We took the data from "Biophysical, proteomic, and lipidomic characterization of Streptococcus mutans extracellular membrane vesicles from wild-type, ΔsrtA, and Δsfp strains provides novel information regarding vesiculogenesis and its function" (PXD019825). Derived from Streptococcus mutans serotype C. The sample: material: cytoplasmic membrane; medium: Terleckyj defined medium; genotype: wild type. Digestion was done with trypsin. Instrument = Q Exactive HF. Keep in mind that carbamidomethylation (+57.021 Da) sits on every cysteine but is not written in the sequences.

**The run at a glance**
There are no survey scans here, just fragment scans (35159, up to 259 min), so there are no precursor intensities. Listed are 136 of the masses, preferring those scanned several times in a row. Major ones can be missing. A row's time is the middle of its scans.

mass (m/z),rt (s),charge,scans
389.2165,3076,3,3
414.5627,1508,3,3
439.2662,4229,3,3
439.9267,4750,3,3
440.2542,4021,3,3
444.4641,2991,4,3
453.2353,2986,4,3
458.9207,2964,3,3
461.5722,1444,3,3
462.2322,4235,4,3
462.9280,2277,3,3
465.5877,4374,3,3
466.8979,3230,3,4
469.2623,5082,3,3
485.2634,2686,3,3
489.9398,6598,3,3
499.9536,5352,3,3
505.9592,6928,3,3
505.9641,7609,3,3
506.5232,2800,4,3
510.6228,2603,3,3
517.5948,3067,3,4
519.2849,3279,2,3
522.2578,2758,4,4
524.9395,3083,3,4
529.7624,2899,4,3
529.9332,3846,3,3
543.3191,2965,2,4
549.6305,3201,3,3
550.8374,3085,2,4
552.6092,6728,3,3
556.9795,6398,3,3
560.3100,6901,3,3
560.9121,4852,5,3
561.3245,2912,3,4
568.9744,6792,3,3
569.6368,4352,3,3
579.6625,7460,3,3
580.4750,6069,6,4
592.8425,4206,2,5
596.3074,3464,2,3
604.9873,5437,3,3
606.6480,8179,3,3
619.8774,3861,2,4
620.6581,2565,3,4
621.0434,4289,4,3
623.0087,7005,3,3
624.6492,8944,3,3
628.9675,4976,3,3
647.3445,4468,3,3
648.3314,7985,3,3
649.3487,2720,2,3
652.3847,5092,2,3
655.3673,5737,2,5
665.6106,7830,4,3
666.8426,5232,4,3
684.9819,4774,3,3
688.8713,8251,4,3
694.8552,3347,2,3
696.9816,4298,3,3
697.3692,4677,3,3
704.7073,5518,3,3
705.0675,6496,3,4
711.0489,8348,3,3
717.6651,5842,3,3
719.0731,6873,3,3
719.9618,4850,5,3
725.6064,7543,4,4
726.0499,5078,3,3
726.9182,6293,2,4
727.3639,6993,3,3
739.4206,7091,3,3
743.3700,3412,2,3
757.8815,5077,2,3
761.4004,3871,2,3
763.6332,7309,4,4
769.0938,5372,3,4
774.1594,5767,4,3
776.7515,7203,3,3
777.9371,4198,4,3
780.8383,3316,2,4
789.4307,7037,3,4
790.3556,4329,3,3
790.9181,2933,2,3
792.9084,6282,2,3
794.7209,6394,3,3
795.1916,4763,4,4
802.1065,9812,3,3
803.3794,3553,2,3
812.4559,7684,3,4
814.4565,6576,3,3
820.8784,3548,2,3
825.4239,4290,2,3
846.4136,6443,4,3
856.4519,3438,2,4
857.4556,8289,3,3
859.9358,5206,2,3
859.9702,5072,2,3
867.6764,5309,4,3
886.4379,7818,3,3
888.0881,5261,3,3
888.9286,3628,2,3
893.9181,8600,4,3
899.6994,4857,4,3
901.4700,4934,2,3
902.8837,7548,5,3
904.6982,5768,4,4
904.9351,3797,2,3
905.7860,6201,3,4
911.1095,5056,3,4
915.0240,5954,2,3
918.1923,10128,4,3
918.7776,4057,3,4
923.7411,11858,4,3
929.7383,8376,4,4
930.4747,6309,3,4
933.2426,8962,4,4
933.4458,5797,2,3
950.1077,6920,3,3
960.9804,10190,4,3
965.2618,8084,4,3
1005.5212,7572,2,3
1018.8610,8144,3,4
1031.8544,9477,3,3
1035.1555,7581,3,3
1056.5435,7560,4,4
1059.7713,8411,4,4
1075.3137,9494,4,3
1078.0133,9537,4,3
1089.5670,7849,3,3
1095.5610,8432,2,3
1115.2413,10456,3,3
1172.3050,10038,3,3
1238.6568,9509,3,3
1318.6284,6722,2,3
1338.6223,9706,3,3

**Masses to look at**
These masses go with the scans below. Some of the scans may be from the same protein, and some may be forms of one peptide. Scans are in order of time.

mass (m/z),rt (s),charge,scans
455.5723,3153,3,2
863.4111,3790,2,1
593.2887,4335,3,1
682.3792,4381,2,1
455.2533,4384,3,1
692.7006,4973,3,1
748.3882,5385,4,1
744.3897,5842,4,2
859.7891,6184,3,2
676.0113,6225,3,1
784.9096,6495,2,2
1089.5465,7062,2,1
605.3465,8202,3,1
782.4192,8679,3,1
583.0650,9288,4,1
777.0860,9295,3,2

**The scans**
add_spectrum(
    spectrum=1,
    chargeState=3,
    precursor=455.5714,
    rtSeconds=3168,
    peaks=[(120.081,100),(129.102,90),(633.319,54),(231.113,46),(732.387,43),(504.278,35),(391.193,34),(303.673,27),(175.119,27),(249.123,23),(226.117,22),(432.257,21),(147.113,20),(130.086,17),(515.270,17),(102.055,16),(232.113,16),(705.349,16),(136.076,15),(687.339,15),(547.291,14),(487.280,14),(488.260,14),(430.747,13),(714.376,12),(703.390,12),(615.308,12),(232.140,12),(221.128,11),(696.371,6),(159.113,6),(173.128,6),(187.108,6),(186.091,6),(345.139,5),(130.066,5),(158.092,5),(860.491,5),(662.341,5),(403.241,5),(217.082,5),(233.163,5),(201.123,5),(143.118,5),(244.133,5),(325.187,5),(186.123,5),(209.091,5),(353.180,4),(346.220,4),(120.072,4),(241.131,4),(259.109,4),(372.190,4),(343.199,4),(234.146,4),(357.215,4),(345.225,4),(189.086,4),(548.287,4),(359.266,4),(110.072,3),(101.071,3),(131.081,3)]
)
Peak labels: 175.119: y1 +R, 391.193: y3 +SE, 504.278: y4 +L, 860.491: y7 +KVE, 430.747: y7++, 488.260: y8++ +D, 633.319: b5, 732.387: b6 +V, 158.092: y1-NH3, 244.133: y4-NH3++, 259.109: b2-H2O, 372.190: b3-H2O, 615.308: b5-H2O, 714.376: b6-H2O, 102.055: a1, 249.123: a2, 173.128: internal LS-CO, 189.086: internal SE-CO, 201.123: internal LS, 217.082: internal SE, 343.199: internal DKV, 357.215: internal LDK, 120.081: imm(F)
Match: EFLDKVELSER - very high

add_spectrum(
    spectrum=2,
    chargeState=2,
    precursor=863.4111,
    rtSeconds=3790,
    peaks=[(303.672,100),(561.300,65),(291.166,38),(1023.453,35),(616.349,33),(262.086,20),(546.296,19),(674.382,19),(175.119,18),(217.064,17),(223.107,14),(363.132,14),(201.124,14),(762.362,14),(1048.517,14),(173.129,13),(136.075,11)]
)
Peak labels: 291.166: y3 +SGK, 561.300: y6 +GNV, 674.382: y7 +I, 262.086: b2 +M(+15.99)N, 363.132: b3 +T
Match: M(+15.99)NTSEVM(+15.99)NIIGNVSGK - high

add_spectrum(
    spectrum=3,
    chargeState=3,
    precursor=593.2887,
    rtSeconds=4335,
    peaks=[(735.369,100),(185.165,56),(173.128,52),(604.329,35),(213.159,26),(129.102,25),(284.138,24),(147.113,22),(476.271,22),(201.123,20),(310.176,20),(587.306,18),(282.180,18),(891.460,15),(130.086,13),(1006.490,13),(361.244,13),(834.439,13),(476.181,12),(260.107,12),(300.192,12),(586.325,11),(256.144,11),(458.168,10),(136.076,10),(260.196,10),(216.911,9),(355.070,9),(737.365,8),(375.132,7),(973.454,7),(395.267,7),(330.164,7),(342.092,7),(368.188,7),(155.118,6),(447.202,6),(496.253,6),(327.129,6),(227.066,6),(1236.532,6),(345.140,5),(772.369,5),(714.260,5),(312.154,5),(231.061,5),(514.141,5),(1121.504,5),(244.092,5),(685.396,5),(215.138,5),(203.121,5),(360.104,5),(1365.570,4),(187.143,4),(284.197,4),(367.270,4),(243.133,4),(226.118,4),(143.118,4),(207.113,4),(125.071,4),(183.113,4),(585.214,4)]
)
Peak labels: none
Match: none found

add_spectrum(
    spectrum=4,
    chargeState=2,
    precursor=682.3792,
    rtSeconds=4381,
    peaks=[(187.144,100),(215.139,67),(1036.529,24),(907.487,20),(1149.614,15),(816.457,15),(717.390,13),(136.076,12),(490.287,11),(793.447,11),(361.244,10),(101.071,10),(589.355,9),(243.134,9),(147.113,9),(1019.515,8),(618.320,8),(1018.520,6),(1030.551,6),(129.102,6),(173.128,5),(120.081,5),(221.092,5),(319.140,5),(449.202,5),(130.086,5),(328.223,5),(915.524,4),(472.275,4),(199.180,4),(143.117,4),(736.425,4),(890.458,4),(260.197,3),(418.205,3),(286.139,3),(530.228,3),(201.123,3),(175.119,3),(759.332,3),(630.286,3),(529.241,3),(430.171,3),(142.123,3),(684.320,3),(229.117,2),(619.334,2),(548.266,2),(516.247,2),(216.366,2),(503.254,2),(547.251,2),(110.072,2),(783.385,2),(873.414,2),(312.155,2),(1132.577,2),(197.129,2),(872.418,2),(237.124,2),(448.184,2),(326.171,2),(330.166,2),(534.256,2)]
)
Peak labels: 147.113: y1 +K, 260.197: y2 +I, 361.244: y3 +T, 490.287: y4 +E, 589.355: y5 +V, 736.425: y6 +F, 793.447: y7 +G, 907.487: y8 +N, 1036.529: y9 +E, 1149.614: y10 +I, 215.139: b2 +TL, 328.223: b3 +I, 129.102: y1-H2O, 130.086: y1-NH3, 472.275: y4-H2O, 890.458: y8-NH3, 1018.520: y9-H2O, 197.129: b2-H2O, 187.144: a2, 201.123: internal VE-CO, 229.117: internal VE, 243.134: internal IE, 312.155: internal VET-H2O, 319.140: internal NGF, 330.166: internal VET, 448.184: internal ENGF, 120.081: imm(F), 1019.515: y9-H2O iso1
Match: TLIENGFVETIK - very high

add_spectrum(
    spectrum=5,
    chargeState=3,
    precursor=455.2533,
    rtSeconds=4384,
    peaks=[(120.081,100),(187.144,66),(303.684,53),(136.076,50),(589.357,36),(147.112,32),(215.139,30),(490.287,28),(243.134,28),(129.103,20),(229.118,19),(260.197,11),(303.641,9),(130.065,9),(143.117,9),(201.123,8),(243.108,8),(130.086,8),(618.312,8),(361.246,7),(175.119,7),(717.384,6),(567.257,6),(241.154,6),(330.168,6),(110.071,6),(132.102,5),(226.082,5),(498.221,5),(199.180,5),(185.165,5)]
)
Same neutral mass as scan 4, at another charge and at about the same time. Recurring here: scan 4's b2, y1, y2, y3, y4 and y5.
Peak labels: 147.112: y1 +K, 260.197: y2 +I, 361.246: y3 +T, 490.287: y4 +E, 589.357: y5 +V, 215.139: b2 +TL, 129.103: y1-H2O, 130.086: y1-NH3, 187.144: a2, 201.123: internal VE-CO, 229.118: internal VE, 243.134: internal IE, 330.168: internal VET, 120.081: imm(F)
Match: TLIENGFVETIK - very high

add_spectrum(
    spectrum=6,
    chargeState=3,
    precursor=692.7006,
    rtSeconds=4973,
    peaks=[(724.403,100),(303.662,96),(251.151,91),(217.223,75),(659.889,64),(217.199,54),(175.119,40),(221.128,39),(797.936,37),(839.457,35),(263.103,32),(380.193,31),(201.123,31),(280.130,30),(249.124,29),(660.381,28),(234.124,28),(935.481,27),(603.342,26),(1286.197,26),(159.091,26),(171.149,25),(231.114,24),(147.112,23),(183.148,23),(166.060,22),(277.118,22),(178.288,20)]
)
Peak labels: 280.130: y2 +FN, 251.151: b2 +IH, 380.193: b3 +E, 659.889: b11++, 724.403: b12++ +E, 797.936: b13++ +F, 263.103: y2-NH3, 839.457: b14-H2O++
Match: IHEKRPLSPLFEFTTFN - high

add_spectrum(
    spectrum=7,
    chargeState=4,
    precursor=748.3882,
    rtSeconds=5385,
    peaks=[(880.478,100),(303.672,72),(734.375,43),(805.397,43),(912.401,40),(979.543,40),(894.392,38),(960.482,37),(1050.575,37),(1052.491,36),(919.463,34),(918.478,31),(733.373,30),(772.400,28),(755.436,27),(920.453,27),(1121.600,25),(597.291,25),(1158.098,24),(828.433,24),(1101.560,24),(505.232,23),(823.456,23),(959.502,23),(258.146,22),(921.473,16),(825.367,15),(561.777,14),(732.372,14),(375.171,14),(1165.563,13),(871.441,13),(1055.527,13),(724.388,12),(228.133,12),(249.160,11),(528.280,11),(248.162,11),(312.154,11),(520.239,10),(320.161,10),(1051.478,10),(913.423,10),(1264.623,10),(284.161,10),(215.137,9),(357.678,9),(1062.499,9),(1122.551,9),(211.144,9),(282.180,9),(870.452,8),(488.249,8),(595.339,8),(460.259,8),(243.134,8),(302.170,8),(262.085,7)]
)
Peak labels: 805.397: y7, 918.478: y8 +L, 1055.527: y9 +H, 528.280: y9++, 732.372: y13++, 1101.560: y20++, 1158.098: y21++ +I, 772.400: y21+++, 302.170: b3 +STL, 258.146: y2-H2O, 284.161: b3-H2O, 828.433: b8-H2O, 959.502: b18-H2O++, 488.249: internal LM(+15.99)NI
Match: STLM(+15.99)NIIGLLDRPSSGTYHLSQQSVEK - high

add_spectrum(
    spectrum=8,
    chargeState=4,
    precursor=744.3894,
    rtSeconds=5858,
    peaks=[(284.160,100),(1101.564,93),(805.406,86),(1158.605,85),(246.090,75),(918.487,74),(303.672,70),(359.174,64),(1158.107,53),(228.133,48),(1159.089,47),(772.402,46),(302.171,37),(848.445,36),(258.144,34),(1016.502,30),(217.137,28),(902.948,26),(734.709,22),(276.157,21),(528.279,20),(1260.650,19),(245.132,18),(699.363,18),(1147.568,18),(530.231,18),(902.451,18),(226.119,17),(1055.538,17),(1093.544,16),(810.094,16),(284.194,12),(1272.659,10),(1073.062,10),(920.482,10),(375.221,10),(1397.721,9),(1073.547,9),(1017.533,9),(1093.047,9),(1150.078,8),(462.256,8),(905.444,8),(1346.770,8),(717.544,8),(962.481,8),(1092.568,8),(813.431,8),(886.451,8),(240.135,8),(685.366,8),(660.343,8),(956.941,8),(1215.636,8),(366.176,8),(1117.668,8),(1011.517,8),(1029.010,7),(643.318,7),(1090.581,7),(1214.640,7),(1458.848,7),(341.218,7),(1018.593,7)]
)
Against scan 7, this peptide measures about 16.00 Da lighter. The peaks in common include that scan's b3, y7, y8, y9, y9++, y20++, y21++ and y21+++.
Peak labels: 276.157: y2 +EK, 375.221: y3 +V, 462.256: y4 +S, 805.406: y7 +SQQ, 918.487: y8 +L, 1055.538: y9 +H, 528.279: y9++, 902.451: y16++, 1016.502: y18++ +LD, 1073.062: y19++ +L, 1101.564: y20++ +G, 734.709: y20+++, 1158.107: y21++ +I, 772.402: y21+++, 1214.640: y22++ +I, 810.094: y22+++, 302.171: b3 +STL, 660.343: b6 +MNI, 1029.010: b19++, 258.144: y2-H2O, 1092.568: y20-H2O++, 1093.047: y20-NH3++, 284.160: b3-H2O, 530.231: b5-NH3, 643.318: b6-NH3, 813.431: b8-NH3, 217.137: internal LM-CO, 228.133: internal NI, 245.132: internal LM, 246.090: internal MN, 341.218: internal NII, 359.174: internal LMN, 902.948: y16++ iso1, 1093.544: y20-NH3++ iso1, 1158.605: y21++ iso1
Match: STLMNIIGLLDRPSSGTYHLSQQSVEK - very high

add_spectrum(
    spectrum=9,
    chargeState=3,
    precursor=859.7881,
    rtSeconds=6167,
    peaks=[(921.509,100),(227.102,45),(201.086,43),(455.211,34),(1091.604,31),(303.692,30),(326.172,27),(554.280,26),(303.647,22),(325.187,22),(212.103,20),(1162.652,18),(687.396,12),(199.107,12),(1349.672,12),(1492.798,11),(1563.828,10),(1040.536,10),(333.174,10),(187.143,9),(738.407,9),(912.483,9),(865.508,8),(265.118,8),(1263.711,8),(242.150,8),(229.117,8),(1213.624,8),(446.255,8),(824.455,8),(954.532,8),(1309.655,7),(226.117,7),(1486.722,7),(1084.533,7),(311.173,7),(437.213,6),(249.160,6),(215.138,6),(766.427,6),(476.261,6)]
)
Peak labels: 333.174: y3 +ADK, 446.255: y4 +I, 687.396: y7 +GAI, 824.455: y8 +H, 921.509: y9 +P, 1091.604: y11 +GI, 1162.652: y12 +A, 1263.711: y13 +T, 1492.798: y16 +GTA, 1563.828: y17 +A, 201.086: b2 +EA, 1486.722: b15, 738.407: y16-NH3++, 199.107: internal PE-CO, 227.102: internal PE, 229.117: internal EV, 242.150: internal IAG, 455.211: internal PEVE, 476.261: internal PHGAI, 554.280: internal PEVEV
Match: EAFPEVEVIAGTATAGIPHGAIIADK - high

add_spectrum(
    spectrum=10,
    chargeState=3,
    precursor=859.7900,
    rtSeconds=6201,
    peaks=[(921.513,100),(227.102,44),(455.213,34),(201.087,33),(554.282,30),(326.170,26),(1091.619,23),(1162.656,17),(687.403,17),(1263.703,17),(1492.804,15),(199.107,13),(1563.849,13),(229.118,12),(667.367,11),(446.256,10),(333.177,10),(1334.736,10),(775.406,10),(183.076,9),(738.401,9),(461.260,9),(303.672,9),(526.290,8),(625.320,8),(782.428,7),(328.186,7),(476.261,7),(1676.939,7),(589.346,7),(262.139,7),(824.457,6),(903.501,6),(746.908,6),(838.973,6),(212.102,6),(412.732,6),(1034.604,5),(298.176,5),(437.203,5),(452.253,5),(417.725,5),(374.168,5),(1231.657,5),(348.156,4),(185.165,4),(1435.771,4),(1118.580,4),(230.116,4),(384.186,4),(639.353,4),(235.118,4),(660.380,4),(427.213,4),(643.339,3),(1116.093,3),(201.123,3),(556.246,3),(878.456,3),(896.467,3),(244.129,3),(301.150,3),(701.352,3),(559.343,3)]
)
Same precursor as scan 9. Recurring here: that scan's y7, y8, y9, y11, y12, y13, y16 and y17.
Peak labels: 262.139: y2 +DK, 333.177: y3 +A, 446.256: y4 +I, 559.343: y5 +I, 687.403: y7 +GA, 824.457: y8 +H, 412.732: y8++, 921.513: y9 +P, 461.260: y9++, 1034.604: y10 +I, 1091.619: y11 +G, 1162.656: y12 +A, 1263.703: y13 +T, 1334.736: y14 +A, 1492.804: y16 +GT, 746.908: y16++, 1563.849: y17 +A, 782.428: y17++, 1676.939: y18 +I, 838.973: y18++, 201.087: b2 +EA, 348.156: b3 +F, 244.129: y2-H2O, 903.501: y9-H2O, 452.253: y9-H2O++, 738.401: y16-NH3++, 183.076: b2-H2O, 556.246: b5-H2O, 199.107: internal PE-CO, 201.123: internal EV-CO, 227.102: internal PE, 229.118: internal EV, 235.118: internal PH, 301.150: internal AGTA, 326.170: internal PEV, 328.186: internal VEV, 374.168: internal FPE, 455.213: internal PEVE, 476.261: internal PHGAI, 554.282: internal PEVEV, 589.346: internal PHGAII, 667.367: internal PEVEVI
Match: EAFPEVEVIAGTATAGIPHGAIIADK - very high

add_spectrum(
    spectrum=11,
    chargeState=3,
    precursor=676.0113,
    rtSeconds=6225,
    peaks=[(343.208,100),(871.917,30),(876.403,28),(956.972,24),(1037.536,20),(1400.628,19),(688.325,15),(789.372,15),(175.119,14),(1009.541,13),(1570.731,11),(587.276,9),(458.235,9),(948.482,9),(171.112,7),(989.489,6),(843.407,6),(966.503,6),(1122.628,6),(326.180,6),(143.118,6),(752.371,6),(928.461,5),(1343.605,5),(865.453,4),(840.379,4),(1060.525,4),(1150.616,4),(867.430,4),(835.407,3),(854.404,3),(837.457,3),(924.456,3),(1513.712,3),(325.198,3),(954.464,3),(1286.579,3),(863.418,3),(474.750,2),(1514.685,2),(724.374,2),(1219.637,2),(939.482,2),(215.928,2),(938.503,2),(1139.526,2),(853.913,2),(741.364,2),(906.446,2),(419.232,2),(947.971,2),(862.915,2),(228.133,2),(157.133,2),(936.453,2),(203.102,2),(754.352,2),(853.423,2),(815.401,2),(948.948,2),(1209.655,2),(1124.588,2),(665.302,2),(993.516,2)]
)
Peak labels: 175.119: y1 +R, 752.371: y6, 865.453: y7 +L, 966.503: y8 +T, 948.482: y8-H2O, 474.750: y8-H2O++, 724.374: y12-NH3++, 867.430: b15-NH3++
Match: SPIYTDNRITLSYPETR - high

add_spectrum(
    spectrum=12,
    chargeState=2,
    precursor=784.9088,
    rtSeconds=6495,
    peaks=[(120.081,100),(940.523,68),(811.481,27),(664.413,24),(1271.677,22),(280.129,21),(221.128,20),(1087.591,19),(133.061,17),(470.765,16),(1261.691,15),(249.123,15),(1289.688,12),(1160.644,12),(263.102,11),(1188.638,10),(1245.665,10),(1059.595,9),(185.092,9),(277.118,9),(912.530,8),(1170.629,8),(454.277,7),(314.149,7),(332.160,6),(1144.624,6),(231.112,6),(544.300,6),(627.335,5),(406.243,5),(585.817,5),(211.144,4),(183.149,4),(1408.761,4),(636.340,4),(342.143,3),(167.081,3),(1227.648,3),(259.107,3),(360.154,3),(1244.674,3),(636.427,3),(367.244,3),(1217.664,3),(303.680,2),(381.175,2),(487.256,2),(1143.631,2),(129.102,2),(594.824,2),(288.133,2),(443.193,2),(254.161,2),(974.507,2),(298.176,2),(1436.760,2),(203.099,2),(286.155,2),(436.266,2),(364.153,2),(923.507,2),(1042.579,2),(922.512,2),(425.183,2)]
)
Relative to scan 6, this peptide measures about 507.28 Da lighter. Shared peaks include scan 6's y2. Moved by the same mass, divided by the ion's charge: scan 6's b11++ to 406.243 (b7++ here), b12++ to 470.765 (b8++ here), b13++ to 544.300 (b9++ here).
Peak labels: 133.061: y1 +N, 280.129: y2 +F, 381.175: y3 +T, 254.161: b2 +RP, 367.244: b3 +L, 454.277: b4 +S, 664.413: b6 +PL, 811.481: b7 +F, 406.243: b7++, 940.523: b8 +E, 470.765: b8++, 1087.591: b9 +F, 544.300: b9++, 1188.638: b10 +T, 594.824: b10++, 1289.688: b11 +T, 1436.760: b12 +F, 263.102: y2-NH3, 364.153: y3-NH3, 436.266: b4-H2O, 922.512: b8-H2O, 1170.629: b10-H2O, 585.817: b10-H2O++, 1271.677: b11-H2O, 636.340: b11-H2O++, 912.530: a8, 1059.595: a9, 1160.644: a10, 1261.691: a11, 1408.761: a12, 167.081: internal SP-H2O, 183.149: internal PL-CO, 185.092: internal SP, 211.144: internal PL, 221.128: internal FT-CO, 231.112: internal FT-H2O, 249.123: internal FT, 259.107: internal FE-H2O, 277.118: internal FE, 298.176: internal PLS, 487.256: internal PLFE, 120.081: imm(F), 923.507: b8-H2O iso1
Match: RPLSPLFEFTTFN - very high

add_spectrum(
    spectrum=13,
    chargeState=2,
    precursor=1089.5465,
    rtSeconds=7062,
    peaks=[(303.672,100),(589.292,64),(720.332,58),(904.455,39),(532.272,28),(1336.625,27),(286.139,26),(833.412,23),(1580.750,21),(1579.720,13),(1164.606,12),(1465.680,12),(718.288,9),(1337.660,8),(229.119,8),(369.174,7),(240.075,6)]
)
Peak labels: 532.272: y6, 589.292: y7 +G, 720.332: y8 +M, 833.412: y9 +I, 904.455: y10 +A, 1164.606: y12 +FL, 1465.680: y15 +EGD, 286.139: b3 +GID, 229.119: internal ID
Match: GIDLTVNEGDFLAIMGPSGSGK - high

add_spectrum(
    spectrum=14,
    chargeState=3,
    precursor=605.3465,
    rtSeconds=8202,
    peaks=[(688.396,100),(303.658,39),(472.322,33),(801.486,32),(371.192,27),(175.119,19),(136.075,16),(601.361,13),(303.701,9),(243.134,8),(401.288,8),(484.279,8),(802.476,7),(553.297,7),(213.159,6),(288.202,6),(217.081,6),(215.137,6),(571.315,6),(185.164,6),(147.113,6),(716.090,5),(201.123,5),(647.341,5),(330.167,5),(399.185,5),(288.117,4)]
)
Peak labels: 175.119: y1 +R, 288.202: y2 +I, 401.288: y3 +I, 472.322: y4 +A, 601.361: y5 +E, 688.396: y6 +S, 801.486: y7 +I, 243.134: b2 +IE, 371.192: b3 +Q, 484.279: b4 +I, 571.315: b5 +S, 553.297: b5-H2O, 215.137: a2, 201.123: internal IS, 217.081: internal TD, 288.117: internal SEA, 330.167: internal ITD
Match: IEQISITDLISEAIIR - very high

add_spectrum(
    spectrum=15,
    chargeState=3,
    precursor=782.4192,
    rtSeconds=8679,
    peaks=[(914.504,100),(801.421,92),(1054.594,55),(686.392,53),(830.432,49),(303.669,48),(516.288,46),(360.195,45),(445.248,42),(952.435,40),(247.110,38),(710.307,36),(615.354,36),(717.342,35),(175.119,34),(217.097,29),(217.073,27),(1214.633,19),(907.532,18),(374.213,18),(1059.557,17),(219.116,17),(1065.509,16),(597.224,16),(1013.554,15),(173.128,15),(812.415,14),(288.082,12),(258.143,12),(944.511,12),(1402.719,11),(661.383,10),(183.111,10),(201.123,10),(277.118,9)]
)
Peak labels: 175.119: y1 +R, 374.213: y3 +AQ, 445.248: y4 +A, 516.288: y5 +A, 615.354: y6 +V, 686.392: y7 +A, 801.421: y8 +D, 914.504: y9 +L, 1013.554: y10 +V, 1214.633: y13 +GGS, 1402.719: y15 +ST, 247.110: b2 +M(+15.99)V, 360.195: b3 +I, 717.342: b6 +IED, 830.432: b7 +L, 183.111: b2-CH4SO, 812.415: b7-H2O, 219.116: a2, 173.128: internal IS-CO, 201.123: internal IS
Match: M(+15.99)VIIEDLISTGGSVLDAVAAAQR - very high
Probably mixed in: DHNTELLELFEAEDGDMIFFVTGSLKR, charge 4, m/z 782.38; its peaks: 597.224: b5, 710.307: b6, 907.532: y8, 952.435: b8, 1054.594: y9

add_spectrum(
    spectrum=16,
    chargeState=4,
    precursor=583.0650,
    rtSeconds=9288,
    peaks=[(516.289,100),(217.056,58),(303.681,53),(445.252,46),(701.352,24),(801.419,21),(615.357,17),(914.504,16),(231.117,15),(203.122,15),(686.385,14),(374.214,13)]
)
Compared with scan 15, this peptide measures about 16.00 Da lighter. Shared peaks include scan 15's y3, y4, y5, y6, y8 and y9. Shifted by that mass: scan 15's b6 to 701.352.
Peak labels: 374.214: y3 +AQR, 445.252: y4 +A, 516.289: y5 +A, 615.357: y6 +V, 801.419: y8 +DA, 914.504: y9 +L, 231.117: b2 +MV, 701.352: b6, 203.122: a2
Match: MVIIEDLISTGGSVLDAVAAAQR - high

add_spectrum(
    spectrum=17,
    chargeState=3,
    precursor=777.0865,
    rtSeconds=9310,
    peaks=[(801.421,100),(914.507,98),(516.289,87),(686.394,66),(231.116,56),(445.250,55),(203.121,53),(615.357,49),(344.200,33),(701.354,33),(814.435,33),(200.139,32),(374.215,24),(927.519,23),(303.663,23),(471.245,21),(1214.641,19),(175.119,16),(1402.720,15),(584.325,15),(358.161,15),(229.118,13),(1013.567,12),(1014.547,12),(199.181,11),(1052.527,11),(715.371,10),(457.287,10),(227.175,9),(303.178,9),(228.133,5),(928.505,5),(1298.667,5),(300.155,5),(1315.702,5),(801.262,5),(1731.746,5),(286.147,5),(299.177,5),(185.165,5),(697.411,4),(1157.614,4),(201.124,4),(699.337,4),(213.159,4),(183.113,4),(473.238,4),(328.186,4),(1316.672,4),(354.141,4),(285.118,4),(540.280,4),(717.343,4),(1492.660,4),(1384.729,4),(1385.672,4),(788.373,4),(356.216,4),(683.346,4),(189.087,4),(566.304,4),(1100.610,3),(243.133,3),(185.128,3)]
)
The same neutral mass as scan 16, in a different charge state and at about the same time. Recurring here: that scan's b2, b6, y3, y4, y5, y6, y8 and y9.
Peak labels: 175.119: y1 +R, 303.178: y2 +Q, 374.215: y3 +A, 445.250: y4 +A, 516.289: y5 +A, 615.357: y6 +V, 686.394: y7 +A, 801.421: y8 +D, 914.507: y9 +L, 1013.567: y10 +V, 1100.610: y11 +S, 1157.614: y12 +G, 1214.641: y13 +G, 1315.702: y14 +T, 1402.720: y15 +S, 231.116: b2 +MV, 344.200: b3 +I, 457.287: b4 +I, 701.354: b6 +ED, 814.435: b7 +L, 927.519: b8 +I, 1014.547: b9 +S, 1316.672: b13, 286.147: y2-NH3, 1384.729: y15-H2O, 683.346: b6-H2O, 1298.667: b13-H2O, 203.121: a2, 183.113: internal IS-H2O, 185.165: internal VI-CO, 189.087: internal ST, 199.181: internal II-CO, 201.124: internal IS, 213.159: internal VI, 227.175: internal II, 229.118: internal DL, 243.133: internal IE, 300.155: internal LDA, 328.186: internal VLD, 356.216: internal IIE, 358.161: internal IED, 471.245: internal IIED
Match: MVIIEDLISTGGSVLDAVAAAQR - very high

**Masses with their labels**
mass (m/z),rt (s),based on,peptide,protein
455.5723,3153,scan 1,EFLDKVELSER,ABC transporter ATP-binding protein (A0AAX1K4E5)
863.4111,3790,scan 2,M(+15.99)NTSEVM(+15.99)NIIGNVSGK,prs1
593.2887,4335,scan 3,no label,-
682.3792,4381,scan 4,TLIENGFVETIK,pyrE
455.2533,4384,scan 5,TLIENGFVETIK,pyrE
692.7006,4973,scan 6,IHEKRPLSPLFEFTTFN,prs1
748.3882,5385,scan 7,STLM(+15.99)NIIGLLDRPSSGTYHLSQQSVEK,ABC transporter ATP-binding protein (A0AAX1K4E5)
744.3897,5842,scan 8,STLMNIIGLLDRPSSGTYHLSQQSVEK,ABC transporter ATP-binding protein (A0AAX1K4E5)
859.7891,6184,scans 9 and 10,EAFPEVEVIAGTATAGIPHGAIIADK,pyrE
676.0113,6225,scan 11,SPIYTDNRITLSYPETR,pyrE
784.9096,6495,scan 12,RPLSPLFEFTTFN,prs1
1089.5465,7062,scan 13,GIDLTVNEGDFLAIMGPSGSGK,ABC transporter ATP-binding protein (A0AAX1K4E5)
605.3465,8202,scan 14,IEQISITDLISEAIIR,prs1
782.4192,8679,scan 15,M(+15.99)VIIEDLISTGGSVLDAVAAAQR,pyrE
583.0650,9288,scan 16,MVIIEDLISTGGSVLDAVAAAQR,pyrE
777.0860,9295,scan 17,MVIIEDLISTGGSVLDAVAAAQR,pyrE

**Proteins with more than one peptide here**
- Scans 1, 7, 8 and 13: 3 peptides of ABC transporter ATP-binding protein (IGS65_003820, A0AAX1K4E5). These scans cover residues 29-77 and 130-140 of its 235 residues.
- Scans 2, 6, 12 and 14: 4 peptides of Ribose-phosphate pyrophosphokinase 1 (prs1, Q8DWM2). These scans cover residues 203-218 and 290-322 of its 322 residues.
- Scans 4, 5, 9, 10, 11, 15, 16 and 17: 4 peptides of Orotate phosphoribosyltransferase (pyrE, Q8DTV2). These scans cover residues 33-87 and 118-140 of its 209 residues.